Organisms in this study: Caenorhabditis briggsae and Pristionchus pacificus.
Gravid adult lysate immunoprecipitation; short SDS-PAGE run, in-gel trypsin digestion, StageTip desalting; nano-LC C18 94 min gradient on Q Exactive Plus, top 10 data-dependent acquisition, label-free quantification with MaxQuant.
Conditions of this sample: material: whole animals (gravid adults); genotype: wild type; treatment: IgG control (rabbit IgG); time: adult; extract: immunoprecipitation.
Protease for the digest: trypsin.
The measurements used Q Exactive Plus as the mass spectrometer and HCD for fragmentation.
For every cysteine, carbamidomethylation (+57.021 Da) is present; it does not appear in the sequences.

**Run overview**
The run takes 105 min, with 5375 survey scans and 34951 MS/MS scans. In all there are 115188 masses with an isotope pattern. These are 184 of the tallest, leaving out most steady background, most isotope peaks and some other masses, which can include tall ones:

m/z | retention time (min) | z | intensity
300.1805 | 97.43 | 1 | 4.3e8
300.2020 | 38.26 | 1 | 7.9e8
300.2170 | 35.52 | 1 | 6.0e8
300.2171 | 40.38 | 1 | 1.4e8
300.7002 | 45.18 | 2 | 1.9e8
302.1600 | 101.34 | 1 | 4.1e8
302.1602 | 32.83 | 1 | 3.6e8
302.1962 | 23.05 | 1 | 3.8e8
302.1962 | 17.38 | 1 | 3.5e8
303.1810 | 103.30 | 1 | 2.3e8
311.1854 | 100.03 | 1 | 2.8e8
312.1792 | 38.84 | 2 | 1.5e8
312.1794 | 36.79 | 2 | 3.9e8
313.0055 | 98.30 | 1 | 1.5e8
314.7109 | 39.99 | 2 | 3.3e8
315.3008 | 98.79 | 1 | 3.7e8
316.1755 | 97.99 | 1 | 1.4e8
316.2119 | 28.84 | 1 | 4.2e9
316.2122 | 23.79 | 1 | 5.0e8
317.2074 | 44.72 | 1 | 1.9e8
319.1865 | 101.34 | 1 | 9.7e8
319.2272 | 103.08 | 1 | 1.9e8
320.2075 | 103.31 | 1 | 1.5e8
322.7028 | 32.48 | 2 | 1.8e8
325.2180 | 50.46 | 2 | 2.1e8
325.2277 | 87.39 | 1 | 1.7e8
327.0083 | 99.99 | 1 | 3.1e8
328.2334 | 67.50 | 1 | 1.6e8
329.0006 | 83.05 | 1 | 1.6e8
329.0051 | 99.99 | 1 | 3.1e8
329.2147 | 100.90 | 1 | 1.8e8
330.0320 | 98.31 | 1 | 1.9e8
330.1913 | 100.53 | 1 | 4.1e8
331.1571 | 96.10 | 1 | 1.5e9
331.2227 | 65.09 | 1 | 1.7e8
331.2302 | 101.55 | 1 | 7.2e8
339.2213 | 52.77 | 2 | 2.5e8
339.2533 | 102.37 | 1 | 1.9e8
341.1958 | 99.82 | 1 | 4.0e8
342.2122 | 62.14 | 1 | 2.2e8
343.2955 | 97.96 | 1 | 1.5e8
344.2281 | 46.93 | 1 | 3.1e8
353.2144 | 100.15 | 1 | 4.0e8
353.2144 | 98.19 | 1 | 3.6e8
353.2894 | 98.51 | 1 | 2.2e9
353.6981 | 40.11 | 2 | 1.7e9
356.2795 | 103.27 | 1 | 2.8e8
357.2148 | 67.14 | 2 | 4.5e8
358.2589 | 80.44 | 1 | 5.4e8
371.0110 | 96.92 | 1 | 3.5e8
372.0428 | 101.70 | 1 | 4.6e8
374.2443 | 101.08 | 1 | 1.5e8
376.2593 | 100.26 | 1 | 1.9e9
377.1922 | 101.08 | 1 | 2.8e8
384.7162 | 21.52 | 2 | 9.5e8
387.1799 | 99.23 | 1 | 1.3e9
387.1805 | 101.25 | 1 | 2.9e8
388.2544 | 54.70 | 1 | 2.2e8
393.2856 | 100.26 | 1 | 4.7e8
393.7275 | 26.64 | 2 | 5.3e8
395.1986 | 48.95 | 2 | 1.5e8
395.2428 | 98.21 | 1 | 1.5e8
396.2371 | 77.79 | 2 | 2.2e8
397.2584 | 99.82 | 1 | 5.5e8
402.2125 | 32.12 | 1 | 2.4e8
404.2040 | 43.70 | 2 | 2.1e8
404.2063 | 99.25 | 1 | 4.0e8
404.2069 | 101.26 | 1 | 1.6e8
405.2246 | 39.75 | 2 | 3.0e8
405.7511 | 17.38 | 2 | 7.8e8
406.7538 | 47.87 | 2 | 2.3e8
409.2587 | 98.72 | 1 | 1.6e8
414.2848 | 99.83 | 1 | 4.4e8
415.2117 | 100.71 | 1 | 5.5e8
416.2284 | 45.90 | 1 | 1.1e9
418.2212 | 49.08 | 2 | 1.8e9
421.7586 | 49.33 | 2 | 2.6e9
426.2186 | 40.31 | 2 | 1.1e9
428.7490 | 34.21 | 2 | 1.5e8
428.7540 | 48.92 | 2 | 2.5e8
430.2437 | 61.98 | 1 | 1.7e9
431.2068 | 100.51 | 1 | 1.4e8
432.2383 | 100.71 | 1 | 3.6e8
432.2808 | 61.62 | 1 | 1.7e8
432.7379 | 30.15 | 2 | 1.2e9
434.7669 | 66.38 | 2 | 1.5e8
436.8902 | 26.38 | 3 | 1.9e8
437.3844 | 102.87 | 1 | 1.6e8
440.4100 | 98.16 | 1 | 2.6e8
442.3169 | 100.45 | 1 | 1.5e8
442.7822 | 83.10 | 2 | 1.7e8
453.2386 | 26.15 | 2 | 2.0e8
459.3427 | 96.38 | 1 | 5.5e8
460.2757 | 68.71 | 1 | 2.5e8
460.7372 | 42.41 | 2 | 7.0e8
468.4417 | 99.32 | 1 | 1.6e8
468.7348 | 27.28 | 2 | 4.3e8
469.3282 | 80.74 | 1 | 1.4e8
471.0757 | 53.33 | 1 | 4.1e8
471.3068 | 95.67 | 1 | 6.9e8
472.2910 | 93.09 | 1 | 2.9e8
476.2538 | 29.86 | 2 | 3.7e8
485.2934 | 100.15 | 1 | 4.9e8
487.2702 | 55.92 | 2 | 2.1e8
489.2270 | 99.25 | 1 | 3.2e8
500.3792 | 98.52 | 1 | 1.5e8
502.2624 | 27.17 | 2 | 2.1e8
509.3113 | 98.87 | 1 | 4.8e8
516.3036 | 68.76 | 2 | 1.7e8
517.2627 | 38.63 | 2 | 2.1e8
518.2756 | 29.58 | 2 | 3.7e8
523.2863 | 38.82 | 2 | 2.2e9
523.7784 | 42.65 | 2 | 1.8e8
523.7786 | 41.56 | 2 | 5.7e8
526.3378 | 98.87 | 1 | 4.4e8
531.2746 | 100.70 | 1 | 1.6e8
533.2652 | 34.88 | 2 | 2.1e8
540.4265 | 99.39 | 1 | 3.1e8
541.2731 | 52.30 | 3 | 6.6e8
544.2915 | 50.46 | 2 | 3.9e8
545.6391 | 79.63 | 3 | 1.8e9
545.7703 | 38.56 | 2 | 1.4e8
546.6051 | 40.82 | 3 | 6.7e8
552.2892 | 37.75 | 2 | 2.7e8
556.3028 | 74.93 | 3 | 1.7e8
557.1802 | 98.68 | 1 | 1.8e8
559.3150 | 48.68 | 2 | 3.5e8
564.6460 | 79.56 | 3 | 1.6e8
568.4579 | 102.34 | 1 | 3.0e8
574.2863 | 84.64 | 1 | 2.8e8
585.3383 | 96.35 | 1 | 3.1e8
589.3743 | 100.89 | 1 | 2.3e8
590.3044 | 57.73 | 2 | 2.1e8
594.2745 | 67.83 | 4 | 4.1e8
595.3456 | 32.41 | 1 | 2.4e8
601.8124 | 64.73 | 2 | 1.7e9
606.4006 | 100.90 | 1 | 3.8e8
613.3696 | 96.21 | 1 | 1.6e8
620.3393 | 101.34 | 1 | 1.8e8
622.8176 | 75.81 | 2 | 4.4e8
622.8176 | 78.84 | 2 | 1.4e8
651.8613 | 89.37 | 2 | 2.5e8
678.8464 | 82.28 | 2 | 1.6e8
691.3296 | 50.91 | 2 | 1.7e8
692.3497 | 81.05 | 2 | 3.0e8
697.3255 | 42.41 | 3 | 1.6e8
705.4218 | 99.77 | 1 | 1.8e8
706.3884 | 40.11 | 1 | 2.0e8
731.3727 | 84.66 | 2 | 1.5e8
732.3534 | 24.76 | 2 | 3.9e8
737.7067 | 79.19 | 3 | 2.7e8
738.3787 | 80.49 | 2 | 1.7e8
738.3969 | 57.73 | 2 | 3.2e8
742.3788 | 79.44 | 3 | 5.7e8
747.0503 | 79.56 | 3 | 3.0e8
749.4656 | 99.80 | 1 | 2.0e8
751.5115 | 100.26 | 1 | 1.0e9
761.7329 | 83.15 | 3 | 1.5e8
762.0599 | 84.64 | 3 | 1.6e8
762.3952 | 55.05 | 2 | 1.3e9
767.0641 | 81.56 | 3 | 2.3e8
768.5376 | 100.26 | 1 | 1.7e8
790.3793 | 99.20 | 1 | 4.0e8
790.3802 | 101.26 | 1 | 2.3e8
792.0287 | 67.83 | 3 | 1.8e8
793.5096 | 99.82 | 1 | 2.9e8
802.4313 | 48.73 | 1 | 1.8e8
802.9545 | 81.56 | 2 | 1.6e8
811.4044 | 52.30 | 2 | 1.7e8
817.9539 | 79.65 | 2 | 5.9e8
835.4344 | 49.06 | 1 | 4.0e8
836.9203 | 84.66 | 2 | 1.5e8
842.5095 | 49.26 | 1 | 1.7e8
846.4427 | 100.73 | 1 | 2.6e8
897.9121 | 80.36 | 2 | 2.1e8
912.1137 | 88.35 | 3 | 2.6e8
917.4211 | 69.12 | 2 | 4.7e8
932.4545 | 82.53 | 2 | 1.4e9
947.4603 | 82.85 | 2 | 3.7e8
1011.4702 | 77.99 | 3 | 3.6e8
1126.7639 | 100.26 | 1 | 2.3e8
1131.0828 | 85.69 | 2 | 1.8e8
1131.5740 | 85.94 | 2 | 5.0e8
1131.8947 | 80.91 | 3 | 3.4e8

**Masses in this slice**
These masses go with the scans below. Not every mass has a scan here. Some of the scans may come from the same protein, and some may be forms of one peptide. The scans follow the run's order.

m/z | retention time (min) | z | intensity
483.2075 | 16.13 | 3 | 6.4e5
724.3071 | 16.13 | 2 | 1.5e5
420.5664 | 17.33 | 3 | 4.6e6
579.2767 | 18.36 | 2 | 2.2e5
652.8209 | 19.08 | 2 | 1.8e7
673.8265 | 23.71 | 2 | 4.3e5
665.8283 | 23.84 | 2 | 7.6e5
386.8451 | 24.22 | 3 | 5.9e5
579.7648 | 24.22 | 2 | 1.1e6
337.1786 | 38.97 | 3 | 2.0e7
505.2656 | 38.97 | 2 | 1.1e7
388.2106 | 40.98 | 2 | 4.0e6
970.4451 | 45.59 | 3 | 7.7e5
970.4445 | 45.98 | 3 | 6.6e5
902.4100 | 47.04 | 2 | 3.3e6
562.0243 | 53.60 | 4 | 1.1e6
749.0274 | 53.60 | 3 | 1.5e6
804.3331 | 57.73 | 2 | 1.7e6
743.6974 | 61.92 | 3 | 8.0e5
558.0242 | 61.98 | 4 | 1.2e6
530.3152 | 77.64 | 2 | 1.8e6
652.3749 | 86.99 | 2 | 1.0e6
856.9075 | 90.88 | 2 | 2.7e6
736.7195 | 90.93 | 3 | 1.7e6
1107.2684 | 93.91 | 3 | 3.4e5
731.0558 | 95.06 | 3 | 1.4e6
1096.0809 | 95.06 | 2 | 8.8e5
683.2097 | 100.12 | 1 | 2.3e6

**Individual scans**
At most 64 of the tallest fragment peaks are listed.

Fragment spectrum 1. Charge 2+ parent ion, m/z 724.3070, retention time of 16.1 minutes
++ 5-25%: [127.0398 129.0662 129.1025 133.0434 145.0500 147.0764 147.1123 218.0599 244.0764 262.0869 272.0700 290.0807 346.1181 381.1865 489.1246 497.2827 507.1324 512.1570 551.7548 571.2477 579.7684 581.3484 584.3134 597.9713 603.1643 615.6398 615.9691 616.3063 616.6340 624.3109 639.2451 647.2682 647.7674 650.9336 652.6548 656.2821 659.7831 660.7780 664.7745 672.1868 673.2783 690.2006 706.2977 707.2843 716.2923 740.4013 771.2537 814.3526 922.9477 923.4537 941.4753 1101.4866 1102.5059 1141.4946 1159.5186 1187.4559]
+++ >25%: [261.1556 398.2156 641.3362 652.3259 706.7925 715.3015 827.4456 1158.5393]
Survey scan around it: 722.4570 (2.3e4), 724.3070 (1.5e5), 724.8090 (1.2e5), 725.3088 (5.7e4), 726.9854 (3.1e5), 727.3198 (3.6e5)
Putative peptide: ECGCNSVGSVHNK [almost certain, 99%]
Annotation: p-H2O++ 715.3015 | y6 641.3362 | y2 261.1556 | y11 1158.5393 | y3 398.2156 | y8 827.4456 | y9 941.4753 | b2 290.0807 | b2-H2O 272.0700 | y7 740.4013 | b6-H2O 690.2006 | y5 584.3134 | y11++ 579.7684 | y4 497.2827 | y3-NH3 381.1865 | y6-NH3 624.3109 | y1 147.1123 | y12++ 659.7831 | b5-H2O 603.1643 | internal CG 218.0599 | y1-H2O 129.1025 | y11-NH3 1141.4946 | b4 507.1324 | b4-H2O 489.1246 | b11 1187.4559 | Imm-C(cam) 133.0434 | a2 262.0869 | y11-NH3++ 571.2477

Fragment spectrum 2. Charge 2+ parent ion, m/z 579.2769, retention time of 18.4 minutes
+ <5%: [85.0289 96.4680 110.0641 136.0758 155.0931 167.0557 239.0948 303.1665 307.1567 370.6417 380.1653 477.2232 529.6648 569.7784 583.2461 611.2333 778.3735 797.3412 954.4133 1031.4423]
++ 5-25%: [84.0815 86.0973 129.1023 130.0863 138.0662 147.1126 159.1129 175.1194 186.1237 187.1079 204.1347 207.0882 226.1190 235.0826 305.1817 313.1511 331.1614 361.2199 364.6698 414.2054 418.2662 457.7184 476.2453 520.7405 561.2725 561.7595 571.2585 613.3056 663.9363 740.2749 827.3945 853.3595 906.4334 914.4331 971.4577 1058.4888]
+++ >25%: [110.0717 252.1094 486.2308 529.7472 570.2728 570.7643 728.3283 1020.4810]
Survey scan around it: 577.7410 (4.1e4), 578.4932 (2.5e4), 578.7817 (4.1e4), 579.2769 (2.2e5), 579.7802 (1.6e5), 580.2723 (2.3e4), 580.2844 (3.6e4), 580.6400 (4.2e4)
Putative peptide: HNGACAEITGK [highly likely, 90%]
Annotation: Imm-H 110.0717 | p-NH3++ 570.7643 | b2 252.1094 | p-H2O++ 570.2728 | y10 1020.4810 | y2-NH3 187.1079 | y2 204.1347 | y3 305.1817 | y9 906.4334 | y1-H2O 129.1023 | b7 740.2749 | Imm-K-NH3 84.0815 | b8 853.3595 | y1 147.1126 | Imm-L/I 86.0973 | b2-NH3 235.0826 | y4 418.2662 | y2-H2O 186.1237 | y1-NH3 130.0863 | b9 954.4133 | b6 611.2333 | b7++ 370.6417 | b4 380.1653 | y7 778.3735

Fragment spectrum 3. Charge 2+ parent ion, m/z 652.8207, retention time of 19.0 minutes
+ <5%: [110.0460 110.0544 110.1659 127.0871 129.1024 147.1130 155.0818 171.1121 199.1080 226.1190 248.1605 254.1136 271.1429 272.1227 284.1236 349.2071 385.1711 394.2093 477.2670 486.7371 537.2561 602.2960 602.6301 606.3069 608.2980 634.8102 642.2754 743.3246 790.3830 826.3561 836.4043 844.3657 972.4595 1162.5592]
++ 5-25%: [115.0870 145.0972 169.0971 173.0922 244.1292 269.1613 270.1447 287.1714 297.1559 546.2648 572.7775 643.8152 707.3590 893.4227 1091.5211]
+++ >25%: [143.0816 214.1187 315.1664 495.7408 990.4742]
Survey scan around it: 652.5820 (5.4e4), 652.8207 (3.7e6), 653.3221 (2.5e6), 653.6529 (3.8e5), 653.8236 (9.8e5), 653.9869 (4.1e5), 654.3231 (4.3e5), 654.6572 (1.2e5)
Putative peptide: AAATPGETEQTTK [almost certain, 99%]
Annotation: y9 990.4742 | y9++ 495.7408 | b3 214.1187 | b4 315.1664 | b2 143.0816 | y10++ 546.2648 | p-H2O++ 643.8152 | internal AT 173.0922 | internal ATP 270.1447 | b4-H2O 297.1559 | y11-H2O++ 572.7775 | internal AT-CO 145.0972 | y8 893.4227 | a2 115.0870 | a4 287.1714 | y10 1091.5211 | internal AAT 244.1292 | y6 707.3590 | internal AAT-H2O 226.1190 | internal TP 199.1080 | y11 1162.5592 | y9-H2O 972.4595 | internal PG 155.0818 | y9-H2O++ 486.7371 | internal PG-CO 127.0871 | y4 477.2670 | y7 836.4043 | b5-H2O 394.2093 | y2 248.1605 | y12-H2O++ 608.2980 | y1 147.1130 | y10-H2O++ 537.2561 | y1-H2O 129.1024 | y3 349.2071 | internal PGETEQ 642.2754 | internal PGE 284.1236 | internal TP-CO 171.1121 | y5 606.3069 | internal TPGE 385.1711

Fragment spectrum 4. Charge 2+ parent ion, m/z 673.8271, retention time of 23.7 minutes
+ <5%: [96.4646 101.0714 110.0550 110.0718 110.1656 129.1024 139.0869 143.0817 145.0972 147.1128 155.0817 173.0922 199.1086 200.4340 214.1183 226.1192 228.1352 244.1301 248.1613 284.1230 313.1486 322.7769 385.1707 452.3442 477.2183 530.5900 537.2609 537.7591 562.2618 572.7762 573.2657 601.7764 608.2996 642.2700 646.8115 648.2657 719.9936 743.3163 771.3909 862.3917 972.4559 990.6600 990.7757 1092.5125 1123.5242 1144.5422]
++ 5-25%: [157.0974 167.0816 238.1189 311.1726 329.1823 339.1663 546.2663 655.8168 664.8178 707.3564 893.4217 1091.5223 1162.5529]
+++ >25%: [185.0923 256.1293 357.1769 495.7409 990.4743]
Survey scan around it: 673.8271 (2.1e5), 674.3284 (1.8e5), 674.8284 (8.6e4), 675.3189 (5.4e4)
Compared with scan 3, the neutral mass is about 42.01 Da heavier. Shared peaks include scan 3's y2, y6, y8, y9, y9++, y10, y10++ and y11. Moved by the same mass: that scan's b2 to 185.0923, b3 to 256.1293, b4 to 357.1769.
Putative peptide: [+42.0106]-AAATPGETEQTTK [highly likely, 85%]
Annotation: y9 990.4743 | b3 256.1293 | y9++ 495.7409 | b2 185.0923 | b4 357.1769 | b2-H2O 167.0816 | a2 157.0974 | y10++ 546.2663 | y10 1091.5223 | a4 329.1823 | y11 1162.5529 | b4-H2O 339.1663 | y8 893.4217 | p-H2O++ 664.8178 | b3-H2O 238.1189 | y6 707.3564 | y1-H2O 129.1024 | internal AT 173.0922 | y9-H2O 972.4559 | y11-H2O 1144.5422 | internal PG 155.0817 | y11-H2O++ 572.7762 | internal AA 143.0817 | internal AAT 244.1301 | internal AT-CO 145.0972 | y12-H2O++ 608.2996 | internal TP 199.1086 | y11-NH3++ 573.2657 | internal PGE 284.1230 | internal PGETEQ 642.2700 | y2 248.1613 | y10-H2O++ M+1 537.7591 | y10-H2O++ 537.2609 | Imm-Q 101.0714 | a3 228.1352 | y1 147.1128 | internal AAT-H2O 226.1192 | internal TPGE 385.1707

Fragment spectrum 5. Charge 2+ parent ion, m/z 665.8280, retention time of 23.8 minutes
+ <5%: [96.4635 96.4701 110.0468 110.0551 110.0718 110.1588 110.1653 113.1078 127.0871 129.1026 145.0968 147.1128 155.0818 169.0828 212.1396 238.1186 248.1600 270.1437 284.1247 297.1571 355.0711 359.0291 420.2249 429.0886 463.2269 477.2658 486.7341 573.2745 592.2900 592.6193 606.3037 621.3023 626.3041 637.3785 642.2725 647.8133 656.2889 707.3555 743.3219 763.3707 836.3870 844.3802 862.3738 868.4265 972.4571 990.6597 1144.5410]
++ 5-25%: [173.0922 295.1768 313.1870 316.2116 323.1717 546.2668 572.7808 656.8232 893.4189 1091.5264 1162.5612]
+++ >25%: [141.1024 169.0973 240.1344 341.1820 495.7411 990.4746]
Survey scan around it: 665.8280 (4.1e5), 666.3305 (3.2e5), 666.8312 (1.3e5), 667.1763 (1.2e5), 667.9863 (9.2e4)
Compared with scan 3, the neutral mass is about 26.01 Da heavier. Recurring here: that scan's y5, y6, y8, y9, y9++, y10, y10++ and y11. Moved by the same mass: that scan's b2 to 169.0973, b3 to 240.1344, b4 to 341.1820.
Putative peptide: [+26.0157]-AAATPGETEQTTK [highly likely, 85%]
Annotation: y9 990.4746 | b3 240.1344 | b2 169.0973 | b4 341.1820 | y9++ 495.7411 | a2 141.1024 | p-H2O++ 656.8232 | y11 1162.5612 | y10++ 546.2668 | y10 1091.5264 | a4 313.1870 | internal AT 173.0922 | y8 893.4189 | b4-H2O 323.1717 | y11-H2O++ 572.7808 | y6 707.3555 | y9-H2O 972.4571 | y11-NH3++ 573.2745 | y1 147.1128 | y4 477.2658 | internal AT-CO 145.0968 | a3 212.1396 | internal PG-CO 127.0871 | internal PG 155.0818 | y11-H2O 1144.5410 | y5 606.3037 | internal ATP 270.1437 | y1-H2O 129.1026 | internal PGETEQ 642.2725 | b5-H2O 420.2249 | internal PGE 284.1247 | y9-H2O++ 486.7341 | y2 248.1600

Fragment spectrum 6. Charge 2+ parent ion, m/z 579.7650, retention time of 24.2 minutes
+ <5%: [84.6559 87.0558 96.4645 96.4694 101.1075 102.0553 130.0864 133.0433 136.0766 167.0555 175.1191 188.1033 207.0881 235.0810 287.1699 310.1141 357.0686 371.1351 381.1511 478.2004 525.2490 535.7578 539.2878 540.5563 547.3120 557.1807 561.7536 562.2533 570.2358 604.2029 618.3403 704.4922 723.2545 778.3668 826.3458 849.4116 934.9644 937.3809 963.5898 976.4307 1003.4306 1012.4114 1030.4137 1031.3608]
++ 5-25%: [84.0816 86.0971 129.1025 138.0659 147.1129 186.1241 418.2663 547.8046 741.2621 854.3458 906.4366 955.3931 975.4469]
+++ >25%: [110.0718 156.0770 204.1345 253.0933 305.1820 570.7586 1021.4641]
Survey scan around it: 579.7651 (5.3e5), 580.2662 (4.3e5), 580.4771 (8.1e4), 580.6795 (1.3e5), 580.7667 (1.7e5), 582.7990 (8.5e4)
Compared with scan 2, the neutral mass is about 0.98 Da heavier. Recurring here: that scan's y1, y2, y3, y4 and y9. Moved by the same mass, divided by the ion's charge: that scan's b2 to 253.0933, b4 to 381.1511, b7 to 741.2621, b7++ to 371.1351, b8 to 854.3458.
Putative peptide: HN[+0.9840]GACAEITGK [almost certain, 99%]
Annotation: Imm-H 110.0718 | p-H2O++ 570.7586 | b2 253.0933 | y2 204.1345 | y10 1021.4641 | y3 305.1820 | y9 906.4366 | y1-H2O 129.1025 | Imm-L/I 86.0971 | b7 741.2621 | y1 147.1129 | b8 854.3458 | Imm-K-NH3 84.0816 | y4 418.2663 | y2-H2O 186.1241 | b9 955.3931 | b7-H2O 723.2545 | y1-NH3 130.0864 | b10 1012.4114 | Imm-E 102.0553 | b9-H2O 937.3809 | b9++ 478.2004 | a8 826.3458 | y6 618.3403 | y3-H2O 287.1699 | b4 381.1511 | y5 547.3120 | b3 310.1141 | Imm-C(cam) 133.0433 | y8 849.4116 | b2-H2O 235.0810 | b7++ 371.1351 | Imm-K 101.1075

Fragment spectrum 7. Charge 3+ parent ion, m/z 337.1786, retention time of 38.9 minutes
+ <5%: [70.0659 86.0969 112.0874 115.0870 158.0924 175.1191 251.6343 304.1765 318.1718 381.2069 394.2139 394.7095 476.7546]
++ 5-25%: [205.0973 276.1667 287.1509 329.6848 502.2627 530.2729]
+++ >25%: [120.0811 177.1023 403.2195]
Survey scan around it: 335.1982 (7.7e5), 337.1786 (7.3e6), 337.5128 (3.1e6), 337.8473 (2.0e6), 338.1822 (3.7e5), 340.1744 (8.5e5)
Putative peptide: GFFRPETR [almost certain, 99%]
Annotation: y6++ 403.2195 | Imm-F 120.0811 | a2 177.1023 | y2 276.1667 | y4 502.2627 | y5++ 329.6848 | internal FRPE 530.2729 | b2 205.0973 | internal FR 304.1765 | Imm-P 70.0659 | y1 175.1191 | y4++ 251.6343 | y6-NH3++ 394.7095 | y7+++ 318.1718 | y7++ 476.7546 | Imm-R-NH3 112.0874 | y6-H2O++ 394.2139 | y1-NH3 158.0924

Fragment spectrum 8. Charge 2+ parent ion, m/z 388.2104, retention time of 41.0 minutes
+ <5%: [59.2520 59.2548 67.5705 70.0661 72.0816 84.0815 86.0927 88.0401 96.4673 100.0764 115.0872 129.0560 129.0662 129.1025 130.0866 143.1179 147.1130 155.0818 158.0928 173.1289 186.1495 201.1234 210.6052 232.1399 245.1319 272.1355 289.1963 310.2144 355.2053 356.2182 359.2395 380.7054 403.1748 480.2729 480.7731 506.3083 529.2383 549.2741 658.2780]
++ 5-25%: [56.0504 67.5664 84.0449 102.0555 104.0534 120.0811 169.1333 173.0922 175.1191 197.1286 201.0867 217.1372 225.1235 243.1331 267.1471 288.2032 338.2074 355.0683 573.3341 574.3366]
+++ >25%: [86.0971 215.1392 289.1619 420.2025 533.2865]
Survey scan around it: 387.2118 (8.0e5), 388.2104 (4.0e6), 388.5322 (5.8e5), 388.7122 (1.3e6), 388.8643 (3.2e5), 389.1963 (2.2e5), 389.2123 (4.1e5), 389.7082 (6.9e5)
Putative peptide: EILMGGR [highly likely, 85%]
Annotation: Imm-L/I 86.0971 | y3 289.1619 | a2 215.1392 | y4 420.2025 | y5 533.2865 | b2 243.1331 | b3-H2O 338.2074 | a1 102.0555 | Imm-M 104.0534 | y5++ 267.1471 | y1 175.1191 | internal LM-CO 217.1372 | Imm-E-H2O 84.0449 | b2-H2O 225.1235 | internal LM 245.1319 | y4++ 210.6052 | y1-NH3 158.0928 | y3-NH3 272.1355 | y2 232.1399 | y4-NH3 403.1748 | b3 356.2182

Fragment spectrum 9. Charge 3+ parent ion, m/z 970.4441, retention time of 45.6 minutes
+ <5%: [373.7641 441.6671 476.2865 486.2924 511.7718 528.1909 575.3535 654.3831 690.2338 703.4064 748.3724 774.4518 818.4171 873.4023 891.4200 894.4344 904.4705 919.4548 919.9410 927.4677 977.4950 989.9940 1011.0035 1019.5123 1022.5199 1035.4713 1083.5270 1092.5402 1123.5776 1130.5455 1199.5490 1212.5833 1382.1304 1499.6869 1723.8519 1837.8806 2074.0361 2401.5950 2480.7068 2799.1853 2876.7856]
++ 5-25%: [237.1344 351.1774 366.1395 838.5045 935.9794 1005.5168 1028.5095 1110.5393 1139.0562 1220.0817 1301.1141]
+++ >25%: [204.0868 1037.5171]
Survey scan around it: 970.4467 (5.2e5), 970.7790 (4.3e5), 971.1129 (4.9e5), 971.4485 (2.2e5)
Putative peptide: VHNPSN[+1038.3751]VTM[+15.9949]TAQVTLSR [highly likely, 90%]
Annotation: Y1++ 1037.5171 | HexNAc oxonium 204.0868 | Y2++ 1139.0562 | Y0++ 935.9794 | HexHexNAc oxonium 366.1395 | Y1+Fuc++ 1110.5393 | Y4++ 1301.1141 | Y3++ 1220.0817 | b3 351.1774 | y9-NH3 1005.5168 | b2 237.1344 | Y5++ 1382.1304 | Hex2HexNAc oxonium 528.1909 | y10 1123.5776 | y4 476.2865 | y6 703.4064 | Y1 2074.0361 | y9 1022.5199 | y5 575.3535 | y7 774.4518 | y9++ 511.7718 | b7 748.3724

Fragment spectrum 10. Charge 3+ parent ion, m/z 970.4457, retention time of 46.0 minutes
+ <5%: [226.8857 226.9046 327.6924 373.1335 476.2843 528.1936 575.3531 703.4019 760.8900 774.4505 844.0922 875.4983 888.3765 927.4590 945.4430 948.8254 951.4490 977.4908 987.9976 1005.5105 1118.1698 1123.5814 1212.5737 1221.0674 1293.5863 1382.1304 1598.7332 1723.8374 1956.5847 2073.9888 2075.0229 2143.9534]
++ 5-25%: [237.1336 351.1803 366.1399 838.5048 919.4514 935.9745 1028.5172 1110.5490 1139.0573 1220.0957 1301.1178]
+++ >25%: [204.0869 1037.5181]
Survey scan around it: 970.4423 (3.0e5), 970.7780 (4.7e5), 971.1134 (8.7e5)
Putative peptide: VHNPSN[+1038.3751]VTM[+15.9949]TAQVTLSR [highly likely, 90%]
Annotation: Y1++ 1037.5181 | HexNAc oxonium 204.0869 | Y0++ 935.9745 | Y2++ 1139.0573 | Y4++ 1301.1178 | HexHexNAc oxonium 366.1399 | b2 237.1336 | Y3++ 1220.0957 | b3 351.1803 | Y1+Fuc++ 1110.5490 | Hex2HexNAc oxonium 528.1936 | y9-NH3 1005.5105 | Y5++ 1382.1304 | y4 476.2843 | y7 774.4505 | y10 1123.5814 | y5 575.3531 | y8 875.4983 | y14++ 760.8900

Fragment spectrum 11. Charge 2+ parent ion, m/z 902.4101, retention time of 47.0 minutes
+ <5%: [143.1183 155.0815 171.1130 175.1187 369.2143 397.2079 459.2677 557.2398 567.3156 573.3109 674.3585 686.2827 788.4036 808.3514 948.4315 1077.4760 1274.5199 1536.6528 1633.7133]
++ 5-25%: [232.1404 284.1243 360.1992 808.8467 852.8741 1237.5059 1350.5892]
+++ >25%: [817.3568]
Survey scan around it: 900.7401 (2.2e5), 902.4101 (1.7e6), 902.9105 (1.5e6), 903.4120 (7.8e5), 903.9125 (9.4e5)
Putative peptide: VAPGELCECNTNVQGR [almost certain, 99%]
Annotation: y14++ 817.3568 | y10 1237.5059 | y14-NH3++ 808.8467 | internal PGE 284.1243 | y15++ 852.8741 | y3 360.1992 | y11 1350.5892 | y2 232.1404 | y9 1077.4760 | y14-H2O++ 808.3514 | y8 948.4315 | internal PGEL 397.2079 | y14 1633.7133 | y7 788.4036 | y5 573.3109 | y13 1536.6528 | internal PGELCE 686.2827 | y6 674.3585 | internal PGELC 557.2398 | a2 143.1183 | y4 459.2677 | b2 171.1130 | internal PG 155.0815 | b6 567.3156 | y1 175.1187

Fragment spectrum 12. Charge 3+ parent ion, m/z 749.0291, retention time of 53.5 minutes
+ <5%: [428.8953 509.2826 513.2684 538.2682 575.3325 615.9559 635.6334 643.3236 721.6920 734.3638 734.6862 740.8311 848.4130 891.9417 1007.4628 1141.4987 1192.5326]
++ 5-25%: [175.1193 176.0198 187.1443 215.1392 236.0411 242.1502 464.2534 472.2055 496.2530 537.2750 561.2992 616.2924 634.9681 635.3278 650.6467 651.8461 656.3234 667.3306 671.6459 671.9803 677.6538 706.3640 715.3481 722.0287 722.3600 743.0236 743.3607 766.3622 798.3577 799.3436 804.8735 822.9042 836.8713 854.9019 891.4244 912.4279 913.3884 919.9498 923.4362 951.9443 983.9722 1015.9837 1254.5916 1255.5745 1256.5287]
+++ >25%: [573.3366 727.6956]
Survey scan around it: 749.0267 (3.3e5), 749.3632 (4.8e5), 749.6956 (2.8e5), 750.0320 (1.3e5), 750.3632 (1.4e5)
Putative peptide: TLQGHLM[+15.9949]DLNDM[+15.9949]RDPTVTR [almost certain, 99%]
Annotation: p-CH4SO+++ 727.6956 | y5 573.3366 | a2 187.1443 | y8++ 496.2530 | y16++ 951.9443 | y16-CH4SO++ 919.9498 | y11++ 667.3306 | y17+++ 677.6538 | b14++ 836.8713 | p-NH3+++ 743.3607 | b2 215.1392 | y8-CH4SO++ 464.2534 | y17++ 1015.9837 | y14++ 854.9019 | y14-CH4SO++ 822.9042 | y1 175.1193 | p-H2O+++ 743.0236 | y17-CH4SO++ 983.9722 | b11 1254.5916 | y16+++ 634.9681 | y11-CH4SO++ 635.3278 | b5 537.2750 | b8 912.4279 | y13++ 798.3577 | y18+++ 715.3481 | y15++ 923.4362 | y13-CH4SO++ 766.3622 | a5 509.2826 | y17-NH3++ 1007.4628

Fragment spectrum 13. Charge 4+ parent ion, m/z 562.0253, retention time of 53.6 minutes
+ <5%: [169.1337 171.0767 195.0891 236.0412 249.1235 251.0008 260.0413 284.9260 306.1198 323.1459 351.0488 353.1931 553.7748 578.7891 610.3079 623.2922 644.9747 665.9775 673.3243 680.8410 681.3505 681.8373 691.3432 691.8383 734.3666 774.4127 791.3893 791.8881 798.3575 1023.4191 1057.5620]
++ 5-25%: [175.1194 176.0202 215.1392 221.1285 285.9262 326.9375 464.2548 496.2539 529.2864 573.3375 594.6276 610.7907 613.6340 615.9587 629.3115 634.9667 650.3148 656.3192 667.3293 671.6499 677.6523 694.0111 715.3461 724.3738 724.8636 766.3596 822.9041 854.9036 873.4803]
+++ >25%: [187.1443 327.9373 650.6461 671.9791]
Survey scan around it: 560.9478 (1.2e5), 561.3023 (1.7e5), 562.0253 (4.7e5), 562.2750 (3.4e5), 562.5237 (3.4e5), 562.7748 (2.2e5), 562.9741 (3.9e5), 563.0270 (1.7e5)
Same neutral mass as scan 12, at another charge and at about the same time. Shared peaks include scan 12's y5, y8++, y11++, y13++, y14++, y16+++, y17+++ and y18+++.
Putative peptide: TLQGHLM[+15.9949]DLNDM[+15.9949]RDPTVTR [almost certain, 99%]
Annotation: a2 187.1443 | y8++ 496.2539 | y17+++ 677.6523 | b2 215.1392 | y5 573.3375 | y8-CH4SO++ 464.2548 | y16+++ 634.9667 | y18+++ 715.3461 | y15+++ 615.9587 | y14-CH4SO++ 822.9041 | y11++ 667.3293 | y14++ 854.9036 | y13-CH4SO++ 766.3596 | y1 175.1194 | y10++ 610.7907 | y13++ 798.3575 | y10-CH4SO++ 578.7891 | internal QGH 323.1459

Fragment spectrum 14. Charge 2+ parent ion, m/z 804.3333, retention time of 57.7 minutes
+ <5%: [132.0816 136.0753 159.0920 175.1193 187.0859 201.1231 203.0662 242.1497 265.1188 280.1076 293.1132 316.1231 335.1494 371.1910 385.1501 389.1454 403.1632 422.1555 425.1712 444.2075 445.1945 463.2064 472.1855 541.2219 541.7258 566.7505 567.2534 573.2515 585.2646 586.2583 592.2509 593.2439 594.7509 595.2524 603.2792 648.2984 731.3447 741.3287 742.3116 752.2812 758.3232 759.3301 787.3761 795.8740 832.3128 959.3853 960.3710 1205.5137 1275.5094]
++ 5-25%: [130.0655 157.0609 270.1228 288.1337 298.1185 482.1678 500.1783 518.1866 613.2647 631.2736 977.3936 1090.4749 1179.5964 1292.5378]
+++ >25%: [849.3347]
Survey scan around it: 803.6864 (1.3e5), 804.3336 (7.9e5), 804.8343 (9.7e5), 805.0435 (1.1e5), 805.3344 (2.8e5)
Putative peptide: EWSDLQPCEQCR [almost certain, 99%]
Annotation: y6 849.3347 | b4-H2O 500.1783 | y7 977.3936 | b2-H2O 298.1185 | y10 1292.5378 | a2 288.1337 | y8 1090.4749 | b5-H2O 613.2647 | b5 631.2736 | b4 518.1866 | y9 1205.5137 | y7-NH3 960.3710 | b6 759.3301 | y3 463.2064 | a5 603.2792 | internal LQ 242.1497 | y1 175.1193 | internal SDLQ 444.2075 | y5 752.2812 | y6++ 425.1712 | Imm-W 159.0920 | y6-NH3 832.3128 | b3-H2O 385.1501 | b6-H2O 741.3287 | y3-H2O 445.1945 | y2 335.1494 | y4 592.2509 | b6-NH3 742.3116 | y10-NH3 1275.5094 | internal WSD 389.1454 | b3 403.1632 | internal SD 203.0662 | y7-H2O 959.3853

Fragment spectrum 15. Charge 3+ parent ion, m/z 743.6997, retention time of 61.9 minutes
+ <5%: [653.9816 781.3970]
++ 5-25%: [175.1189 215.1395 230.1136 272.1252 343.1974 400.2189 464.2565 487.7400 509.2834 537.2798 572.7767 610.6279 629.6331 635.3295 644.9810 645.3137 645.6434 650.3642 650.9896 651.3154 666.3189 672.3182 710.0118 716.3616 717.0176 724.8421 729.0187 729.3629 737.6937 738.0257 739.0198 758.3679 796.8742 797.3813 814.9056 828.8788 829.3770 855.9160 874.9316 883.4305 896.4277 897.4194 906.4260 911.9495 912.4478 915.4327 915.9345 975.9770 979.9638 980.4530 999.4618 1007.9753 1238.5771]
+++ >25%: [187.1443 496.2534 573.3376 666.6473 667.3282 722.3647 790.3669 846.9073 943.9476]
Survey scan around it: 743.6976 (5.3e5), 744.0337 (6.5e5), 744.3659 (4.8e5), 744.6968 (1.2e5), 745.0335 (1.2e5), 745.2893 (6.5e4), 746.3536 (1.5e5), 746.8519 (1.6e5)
Compared with scan 12, this peptide measures about 15.99 Da lighter. Shared peaks include that scan's b2, b5, y1, y5, y8++ and y11++. Shifted by that mass, divided by the ion's charge: that scan's b8 to 896.4277, b11 to 1238.5771, b14++ to 828.8788, y13++ to 790.3669, y14++ to 846.9073.
Putative peptide: TLQGHLMDLNDM[+15.9949]RDPTVTR [almost certain, 99%]
Annotation: p-CH4SO+++ 722.3647 | y8++ 496.2534 | a2 187.1443 | y16++ 943.9476 | y5 573.3376 | y11++ 667.3282 | y14++ 846.9073 | y13++ 790.3669 | y17+++ 672.3182 | p-NH3+++ 738.0257 | y17++ 1007.9753 | b2 215.1395 | y16-CH4SO++ M+1 912.4478 | y15++ M+1 915.9345 | b14++ M+1 829.3770 | y8-CH4SO++ 464.2565 | b5 537.2798 | y15-H2O++ 906.4260 | b11 1238.5771 | b14++ 828.8788 | y16-CH4SO++ 911.9495 | b6 650.3642 | y15++ 915.4327 | y18+++ 710.0118 | y16+++ 629.6331 | b8 896.4277 | y17-NH3++ 999.4618 | y14-CH4SO++ 814.9056 | y12++ 724.8421 | y1 175.1189 | y8-NH3++ 487.7400 | y11-CH4SO++ 635.3295 | p-H2O+++ 737.6937 | y17-CH4SO++ 975.9770 | a5 509.2834 | b3 343.1974 | y13-CH4SO++ 758.3679 | y15-CH4SO++ 883.4305 | b4 400.2189 | b7 781.3970

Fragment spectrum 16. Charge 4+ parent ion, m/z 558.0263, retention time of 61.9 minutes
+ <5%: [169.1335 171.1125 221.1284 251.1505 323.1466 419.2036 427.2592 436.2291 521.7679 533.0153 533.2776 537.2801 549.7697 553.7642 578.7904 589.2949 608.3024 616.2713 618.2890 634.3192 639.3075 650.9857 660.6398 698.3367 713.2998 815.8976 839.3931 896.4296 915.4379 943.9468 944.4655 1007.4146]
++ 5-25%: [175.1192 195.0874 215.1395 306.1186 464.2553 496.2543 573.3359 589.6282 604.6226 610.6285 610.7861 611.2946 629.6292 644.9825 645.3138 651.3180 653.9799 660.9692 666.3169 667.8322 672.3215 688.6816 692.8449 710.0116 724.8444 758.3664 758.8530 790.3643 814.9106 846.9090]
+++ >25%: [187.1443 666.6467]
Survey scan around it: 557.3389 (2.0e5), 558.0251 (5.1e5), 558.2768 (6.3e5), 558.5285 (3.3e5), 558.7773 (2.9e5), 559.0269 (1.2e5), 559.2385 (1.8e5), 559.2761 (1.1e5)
The same neutral mass as scan 15, at another charge and at about the same time. Shared peaks include that scan's y12++, y13++, y14++, y15++, y16++, y16+++, y17+++ and y18+++.
Putative peptide: TLQGHLMDLNDM[+15.9949]RDPTVTR [almost certain, 99%]
Annotation: a2 187.1443 | y8++ 496.2543 | y17+++ 672.3215 | y5 573.3359 | b2 215.1395 | y13++ 790.3643 | y8-CH4SO++ 464.2553 | y15+++ 610.6285 | y14++ 846.9090 | y12++ 724.8444 | y18+++ 710.0116 | y13-CH4SO++ 758.3664 | y16+++ 629.6292 | y1 175.1192 | y10++ 610.7861 | y12-CH4SO++ 692.8449 | y14-CH4SO++ 814.9106 | internal GH 195.0874 | internal QGH 323.1466 | y15++ 915.4379 | internal HL 251.1505 | y10-CH4SO++ 578.7904 | y9++ 553.7642 | y16++ 943.9468 | b8 896.4296 | internal LQGH 436.2291 | b5 537.2801 | y9-CH4SO++ 521.7679

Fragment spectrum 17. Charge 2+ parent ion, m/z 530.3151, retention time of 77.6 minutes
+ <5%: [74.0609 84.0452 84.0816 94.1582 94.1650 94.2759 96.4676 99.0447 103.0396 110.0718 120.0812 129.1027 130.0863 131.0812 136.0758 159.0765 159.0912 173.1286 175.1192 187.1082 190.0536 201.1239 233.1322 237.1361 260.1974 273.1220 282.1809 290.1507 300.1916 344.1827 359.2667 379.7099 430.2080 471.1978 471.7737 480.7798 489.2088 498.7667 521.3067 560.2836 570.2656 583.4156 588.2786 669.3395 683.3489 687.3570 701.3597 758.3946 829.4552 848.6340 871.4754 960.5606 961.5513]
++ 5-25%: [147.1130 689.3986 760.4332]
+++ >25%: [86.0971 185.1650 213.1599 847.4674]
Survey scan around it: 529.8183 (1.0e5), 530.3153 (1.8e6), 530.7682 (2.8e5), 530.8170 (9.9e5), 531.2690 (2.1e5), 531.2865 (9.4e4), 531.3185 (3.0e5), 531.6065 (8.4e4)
Putative peptide: VISAGSWVLK [almost certain, 99%]
Annotation: a2 185.1650 | y8 847.4674 | Imm-L/I 86.0971 | b2 213.1599 | y6 689.3986 | y7 760.4332 | y1 147.1130 | y1-H2O 129.1027 | y9 960.5606 | y2 260.1974 | b3 300.1916 | y3 359.2667 | internal IS 201.1239 | internal SA 159.0765 | internal SA-CO 131.0812 | p-H2O++ 521.3067 | Imm-K-NH3 84.0816 | internal IS-CO 173.1286 | b7-H2O 683.3489 | b3-H2O 282.1809 | y1-NH3 130.0863 | b7 701.3597 | y8-H2O 829.4552 | internal GSWV 430.2080 | y9-H2O++ 471.7737 | y9++ 480.7798 | Imm-W 159.0912

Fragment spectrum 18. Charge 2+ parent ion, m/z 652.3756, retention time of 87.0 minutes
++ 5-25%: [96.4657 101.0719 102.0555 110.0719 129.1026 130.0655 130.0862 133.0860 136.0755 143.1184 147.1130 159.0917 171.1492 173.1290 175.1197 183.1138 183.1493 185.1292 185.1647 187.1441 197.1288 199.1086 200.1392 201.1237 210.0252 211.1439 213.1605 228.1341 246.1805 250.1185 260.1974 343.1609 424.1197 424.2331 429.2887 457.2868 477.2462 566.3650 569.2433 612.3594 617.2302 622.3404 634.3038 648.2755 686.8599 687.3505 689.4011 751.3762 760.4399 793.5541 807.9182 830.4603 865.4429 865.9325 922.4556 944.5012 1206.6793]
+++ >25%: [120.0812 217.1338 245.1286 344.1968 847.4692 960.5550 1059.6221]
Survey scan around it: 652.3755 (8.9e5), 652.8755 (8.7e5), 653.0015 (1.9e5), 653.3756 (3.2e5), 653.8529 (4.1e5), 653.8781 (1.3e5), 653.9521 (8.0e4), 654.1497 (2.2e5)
Relative to scan 17, this peptide measures about 244.12 Da heavier. The peaks in common include that scan's y1, y2, y6, y7, y8 and y9. Shifted by that mass: scan 17's b2 to 457.2868 (b4 here).
Putative peptide: PFVISAGSWVLK [almost certain, 99%]
Annotation: b2 245.1286 | a2 217.1338 | b3 344.1968 | y8 847.4692 | y9 960.5550 | Imm-F 120.0812 | y10 1059.6221 | y1 147.1130 | y1-H2O 129.1026 | y7 760.4399 | y6 689.4011 | Imm-W 159.0917 | y1-NH3 130.0862 | y2 260.1974 | y11 1206.6793 | internal IS-CO 173.1290 | internal VI-CO 185.1647 | internal IS 201.1237 | internal VI 213.1605 | internal IS-H2O 183.1138 | b4 457.2868 | y8++ 424.2331 | a4 429.2887

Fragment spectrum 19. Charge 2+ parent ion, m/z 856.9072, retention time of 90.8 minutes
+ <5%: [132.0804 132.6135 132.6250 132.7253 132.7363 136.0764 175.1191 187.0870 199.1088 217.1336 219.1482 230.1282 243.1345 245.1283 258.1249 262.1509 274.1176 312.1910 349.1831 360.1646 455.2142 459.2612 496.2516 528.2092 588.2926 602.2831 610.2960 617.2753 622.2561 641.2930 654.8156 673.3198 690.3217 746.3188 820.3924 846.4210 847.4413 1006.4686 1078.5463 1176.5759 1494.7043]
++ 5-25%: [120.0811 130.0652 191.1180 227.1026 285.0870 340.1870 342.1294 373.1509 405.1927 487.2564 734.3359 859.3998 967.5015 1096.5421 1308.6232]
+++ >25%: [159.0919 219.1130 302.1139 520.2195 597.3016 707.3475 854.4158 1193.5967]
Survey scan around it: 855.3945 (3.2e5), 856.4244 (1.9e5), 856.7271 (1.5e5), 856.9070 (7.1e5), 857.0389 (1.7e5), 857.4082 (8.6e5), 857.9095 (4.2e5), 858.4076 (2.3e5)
Putative peptide: FAWDPEIFPNFSSR [almost certain, 99%]
Annotation: y10 1193.5967 | Imm-W 159.0919 | y6 707.3475 | y7 854.4158 | y10++ 597.3016 | b2 219.1130 | internal WD 302.1139 | b4 520.2195 | a2 191.1180 | y11 1308.6232 | Imm-F 120.0811 | internal PE 227.1026 | y8 967.5015 | internal PEI 340.1870 | internal AWD 373.1509 | b3 405.1927 | y9 1096.5421 | internal DPE 342.1294 | internal PEIF 487.2564 | b7 859.3998 | y3 349.1831 | internal AW 258.1249 | internal DPEI 455.2142 | b6 746.3188 | internal PE-CO 199.1088 | y12 1494.7043 | y1 175.1191 | y10-NH3 1176.5759 | b8 1006.4686 | internal FP-CO 217.1336 | y5 610.2960 | y10-H2O++ 588.2926 | y4 496.2516 | internal WDPE 528.2092 | internal FP 245.1283 | y11++ 654.8156 | y6-NH3 690.3217 | internal AW-CO 230.1282 | y2 262.1509 | internal WD-CO 274.1176 | internal EI 243.1345 | b5 617.2753

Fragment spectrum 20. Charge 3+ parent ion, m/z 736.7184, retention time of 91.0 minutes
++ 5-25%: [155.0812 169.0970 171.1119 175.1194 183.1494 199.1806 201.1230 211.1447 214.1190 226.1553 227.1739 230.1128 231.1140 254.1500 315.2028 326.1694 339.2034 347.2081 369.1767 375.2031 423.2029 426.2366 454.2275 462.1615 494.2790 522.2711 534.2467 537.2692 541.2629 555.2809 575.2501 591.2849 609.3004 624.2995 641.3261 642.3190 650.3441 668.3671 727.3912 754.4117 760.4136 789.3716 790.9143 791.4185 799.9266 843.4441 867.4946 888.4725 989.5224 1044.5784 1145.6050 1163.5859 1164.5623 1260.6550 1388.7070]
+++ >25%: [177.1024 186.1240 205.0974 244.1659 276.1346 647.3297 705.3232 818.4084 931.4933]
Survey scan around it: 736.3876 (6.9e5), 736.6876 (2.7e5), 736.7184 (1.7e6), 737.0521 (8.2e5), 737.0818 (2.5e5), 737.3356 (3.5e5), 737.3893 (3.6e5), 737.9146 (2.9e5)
Putative peptide: GFAVFSPIQDTILINM[+15.9949]EAPK via the M+1 peak [almost certain, 99%]
Annotation: b3 276.1346 | b2 205.0974 | y8 931.4933 | y6 705.3232 | y2 244.1659 | y7 818.4084 | a2 177.1024 | b4 375.2031 | y14++ 799.9266 | a4 347.2081 | internal PIQ 339.2034 | y8-CH4SO 867.4946 | y11 1260.6550 | y9 1044.5784 | internal PIQD 454.2275 | y12 1388.7070 | internal IL-CO 199.1806 | internal PI-CO 183.1494 | y3 315.2028 | y15++ 843.4441 | y7-CH4SO 754.4117 | y6-CH4SO 641.3261 | y2-H2O 226.1553 | y5 591.2849 | internal PIQDT 555.2809 | internal AP 169.0970 | b6 609.3004 | b5 522.2711 | y4-H2O 426.2366 | a5 494.2790 | y14-NH3++ 791.4185 | internal PI 211.1447 | internal PIQDTI 668.3671 | internal AV 171.1119 | internal IL 227.1739 | y14-H2O++ 790.9143

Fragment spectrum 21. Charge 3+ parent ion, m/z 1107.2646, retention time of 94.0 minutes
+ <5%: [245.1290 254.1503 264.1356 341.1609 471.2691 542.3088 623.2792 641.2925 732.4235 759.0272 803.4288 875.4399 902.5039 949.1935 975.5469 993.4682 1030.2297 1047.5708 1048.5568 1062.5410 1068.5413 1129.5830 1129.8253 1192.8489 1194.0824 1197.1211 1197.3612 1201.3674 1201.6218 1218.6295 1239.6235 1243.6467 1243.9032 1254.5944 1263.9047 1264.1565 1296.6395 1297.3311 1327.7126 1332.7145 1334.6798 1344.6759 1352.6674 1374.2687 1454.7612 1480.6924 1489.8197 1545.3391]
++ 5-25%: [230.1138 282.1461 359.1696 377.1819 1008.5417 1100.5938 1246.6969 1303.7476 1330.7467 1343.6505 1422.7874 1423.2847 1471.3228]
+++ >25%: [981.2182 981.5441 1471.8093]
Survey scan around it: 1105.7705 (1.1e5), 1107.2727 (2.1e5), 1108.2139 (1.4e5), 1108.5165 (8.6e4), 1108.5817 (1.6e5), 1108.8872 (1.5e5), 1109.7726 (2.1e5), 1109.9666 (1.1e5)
Putative peptide: QTFPPSPAPYISEVTLTGKPFVISAGSWVLK via the M+2 peak [about even, 60%]
Annotation: y28+++ M+1 981.5441 | y28+++ 981.2182 | y27++ M+1 1423.2847 | y28++ 1471.3228 | y12 1303.7476 | y25++ 1330.7467 | b2 230.1138 | p-H2O+++ 1100.5938 | b3-H2O 359.1696 | y27++ 1422.7874 | b3 377.1819 | y23++ 1246.6969 | internal PPS 282.1461 | b6-NH3 641.2925 | y29+++ 1030.2297 | y26++ 1374.2687 | internal PPS-H2O 264.1356

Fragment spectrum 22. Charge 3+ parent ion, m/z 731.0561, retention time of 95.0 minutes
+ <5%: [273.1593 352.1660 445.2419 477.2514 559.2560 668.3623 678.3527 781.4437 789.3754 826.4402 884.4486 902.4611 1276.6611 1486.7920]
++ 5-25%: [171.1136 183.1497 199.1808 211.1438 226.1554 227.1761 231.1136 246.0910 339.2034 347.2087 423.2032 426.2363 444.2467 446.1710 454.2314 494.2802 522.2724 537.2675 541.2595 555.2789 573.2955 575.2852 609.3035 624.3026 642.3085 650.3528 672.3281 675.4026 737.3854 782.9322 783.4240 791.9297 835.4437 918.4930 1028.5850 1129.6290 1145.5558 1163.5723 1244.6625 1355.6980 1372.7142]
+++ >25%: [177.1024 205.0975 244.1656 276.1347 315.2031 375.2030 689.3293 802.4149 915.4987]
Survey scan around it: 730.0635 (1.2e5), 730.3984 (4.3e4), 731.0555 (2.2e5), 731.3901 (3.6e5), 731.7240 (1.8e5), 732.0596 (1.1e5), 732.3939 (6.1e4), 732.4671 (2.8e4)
Putative peptide: GFAVFSPIQDTILINMEAPK [almost certain, 99%]
Annotation: b3 276.1347 | y8 915.4987 | y7 802.4149 | b2 205.0975 | y6 689.3293 | y2 244.1656 | a2 177.1024 | y3 315.2031 | b4 375.2030 | y14++ 791.9297 | a4 347.2087 | y11 1244.6625 | y9 1028.5850 | y12 1372.7142 | internal PIQD 454.2314 | internal PIQ 339.2034 | y10 1129.6290 | internal PI-CO 183.1497 | y5 575.2852 | internal IL-CO 199.1808 | b6 609.3035 | y15++ 835.4437 | b11 1163.5723 | internal PIQDT 555.2789 | b11-H2O 1145.5558 | b5 522.2724 | y4 444.2467 | y4-H2O 426.2363 | y14-NH3++ 783.4240 | internal PI 211.1438 | internal NMEA 446.1710 | internal AV 171.1136 | y2-H2O 226.1554 | y12-NH3 1355.6980 | internal IL 227.1761 | y14-H2O++ 782.9322 | a5 494.2802 | internal NM 246.0910 | y12-NH3++ 678.3527 | y15-H2O++ 826.4402 | internal FSPI 445.2419 | b12 1276.6611 | internal PIQDTI 668.3623

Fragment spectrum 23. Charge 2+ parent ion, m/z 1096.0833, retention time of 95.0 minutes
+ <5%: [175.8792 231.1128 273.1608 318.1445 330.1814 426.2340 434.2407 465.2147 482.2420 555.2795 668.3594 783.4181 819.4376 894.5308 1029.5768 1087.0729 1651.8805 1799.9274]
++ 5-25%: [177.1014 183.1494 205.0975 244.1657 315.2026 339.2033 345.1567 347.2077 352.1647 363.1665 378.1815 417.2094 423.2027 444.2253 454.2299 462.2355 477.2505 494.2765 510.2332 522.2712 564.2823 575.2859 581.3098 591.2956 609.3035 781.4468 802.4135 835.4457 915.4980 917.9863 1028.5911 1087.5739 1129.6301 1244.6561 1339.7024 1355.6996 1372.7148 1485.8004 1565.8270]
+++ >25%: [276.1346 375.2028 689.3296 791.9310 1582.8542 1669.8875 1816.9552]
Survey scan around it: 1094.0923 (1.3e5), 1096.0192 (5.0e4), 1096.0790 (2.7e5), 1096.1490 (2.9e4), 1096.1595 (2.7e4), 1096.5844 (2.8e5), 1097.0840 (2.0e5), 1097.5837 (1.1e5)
Same neutral mass as scan 22, at another charge and at about the same time. Recurring here: scan 22's y7, y8, y9, y10, y11, y12, y14++ and y15++.
Putative peptide: GFAVFSPIQDTILINMEAPK [almost certain, 99%]
Annotation: y14 1582.8542 | b3 276.1346 | y15 1669.8875 | b4 375.2028 | y6 689.3296 | y16 1816.9552 | y14++ 791.9310 | y2 244.1657 | y12 1372.7148 | y8 915.4980 | b6 609.3035 | a4 347.2077 | y11 1244.6561 | y7 802.4135 | b2 205.0975 | y15++ 835.4457 | a6 581.3098 | y3 315.2026 | a5 494.2765 | y10 1129.6301 | b5 522.2712 | b6-H2O 591.2956 | y13 1485.8004 | internal PIQ 339.2033 | internal PIQD 454.2299 | p-NH3++ 1087.5739 | y9 1028.5911 | y12-NH3 1355.6996 | y5 575.2859 | a2 177.1014 | y14-NH3 1565.8270 | y14-NH3++ 783.4181 | y4-H2O 426.2340 | internal PIQDTI 668.3594 | internal PIQDT 555.2795 | b8 819.4376 | p-H2O++ 1087.0729 | y15-H2O 1651.8805 | y16-NH3 1799.9274

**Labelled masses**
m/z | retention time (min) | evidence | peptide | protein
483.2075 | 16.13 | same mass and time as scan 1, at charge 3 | ECGCNSVGSVHNK | Uncharacterized protein (A0A8R1YFW3)
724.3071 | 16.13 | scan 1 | ECGCNSVGSVHNK | Uncharacterized protein (A0A8R1YFW3)
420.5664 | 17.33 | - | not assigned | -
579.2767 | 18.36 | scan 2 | HNGACAEITGK | Uncharacterized protein (A0A8R1YFW3)
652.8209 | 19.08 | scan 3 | AAATPGETEQTTK | Uncharacterized protein (A0A8R1YFW3)
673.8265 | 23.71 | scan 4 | [+42.0106]-AAATPGETEQTTK | Uncharacterized protein (A0A8R1YFW3)
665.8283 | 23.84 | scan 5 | [+26.0157]-AAATPGETEQTTK | Uncharacterized protein (A0A8R1YFW3)
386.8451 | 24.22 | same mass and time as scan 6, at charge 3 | HN[+0.9840]GACAEITGK | Uncharacterized protein (A0A8R1YFW3)
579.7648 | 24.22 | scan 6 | HN[+0.9840]GACAEITGK | Uncharacterized protein (A0A8R1YFW3)
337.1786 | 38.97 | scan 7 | GFFRPETR | Uncharacterized protein (A0A8R1YFW3)
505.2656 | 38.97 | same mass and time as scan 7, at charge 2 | GFFRPETR | Uncharacterized protein (A0A8R1YFW3)
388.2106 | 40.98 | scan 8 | EILMGGR | Uncharacterized protein (A0A8R1YFW3)
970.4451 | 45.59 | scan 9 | VHNPSN[+1038.3751]VTM[+15.9949]TAQVTLSR | Uncharacterized protein (A0A8R1YFW3)
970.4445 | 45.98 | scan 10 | VHNPSN[+1038.3751]VTM[+15.9949]TAQVTLSR | Uncharacterized protein (A0A8R1YFW3)
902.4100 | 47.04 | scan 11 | VAPGELCECNTNVQGR | Uncharacterized protein (A0A8R1YFW3)
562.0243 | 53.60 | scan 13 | TLQGHLM[+15.9949]DLNDM[+15.9949]RDPTVTR | Uncharacterized protein (A0A8R1YFW3)
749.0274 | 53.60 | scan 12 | TLQGHLM[+15.9949]DLNDM[+15.9949]RDPTVTR | Uncharacterized protein (A0A8R1YFW3)
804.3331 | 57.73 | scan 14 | EWSDLQPCEQCR | Uncharacterized protein (A0A8R1YFW3)
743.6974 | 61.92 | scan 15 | TLQGHLMDLNDM[+15.9949]RDPTVTR | Uncharacterized protein (A0A8R1YFW3)
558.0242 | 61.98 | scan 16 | TLQGHLMDLNDM[+15.9949]RDPTVTR | Uncharacterized protein (A0A8R1YFW3)
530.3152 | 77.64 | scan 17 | VISAGSWVLK | Uncharacterized protein (A0A8R1YFW3)
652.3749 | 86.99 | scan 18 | PFVISAGSWVLK | Uncharacterized protein (A0A8R1YFW3)
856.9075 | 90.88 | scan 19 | FAWDPEIFPNFSSR | Uncharacterized protein (A0A8R1YFW3)
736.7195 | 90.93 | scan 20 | GFAVFSPIQDTILINM[+15.9949]EAPK via the M+1 peak | Uncharacterized protein (A0A8R1YFW3)
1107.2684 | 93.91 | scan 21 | QTFPPSPAPYISEVTLTGKPFVISAGSWVLK via the M+2 peak (uncertain) | Uncharacterized protein (A0A8R1YFW3), if the peptide is right
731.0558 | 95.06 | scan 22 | GFAVFSPIQDTILINMEAPK | Uncharacterized protein (A0A8R1YFW3)
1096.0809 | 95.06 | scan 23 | GFAVFSPIQDTILINMEAPK | Uncharacterized protein (A0A8R1YFW3)
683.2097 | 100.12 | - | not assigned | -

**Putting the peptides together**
- Scans 1, 2, 3, 4, 5, 6, 7, 8, 9, 10, 11, 12, 13, 14, 15, 16, 17, 18, 19, 20, 22 and 23: 13 peptides of Uncharacterized protein (WBGene00104946, A0A8R1YFW3, Pristionchus pacificus). These scans cover residues 267-285, 293-299, 409-428, 434-444, 518-530, 719-734, 872-905, 915-944 and 964-975 of its 3682 residues. Scan 21 may belong here too.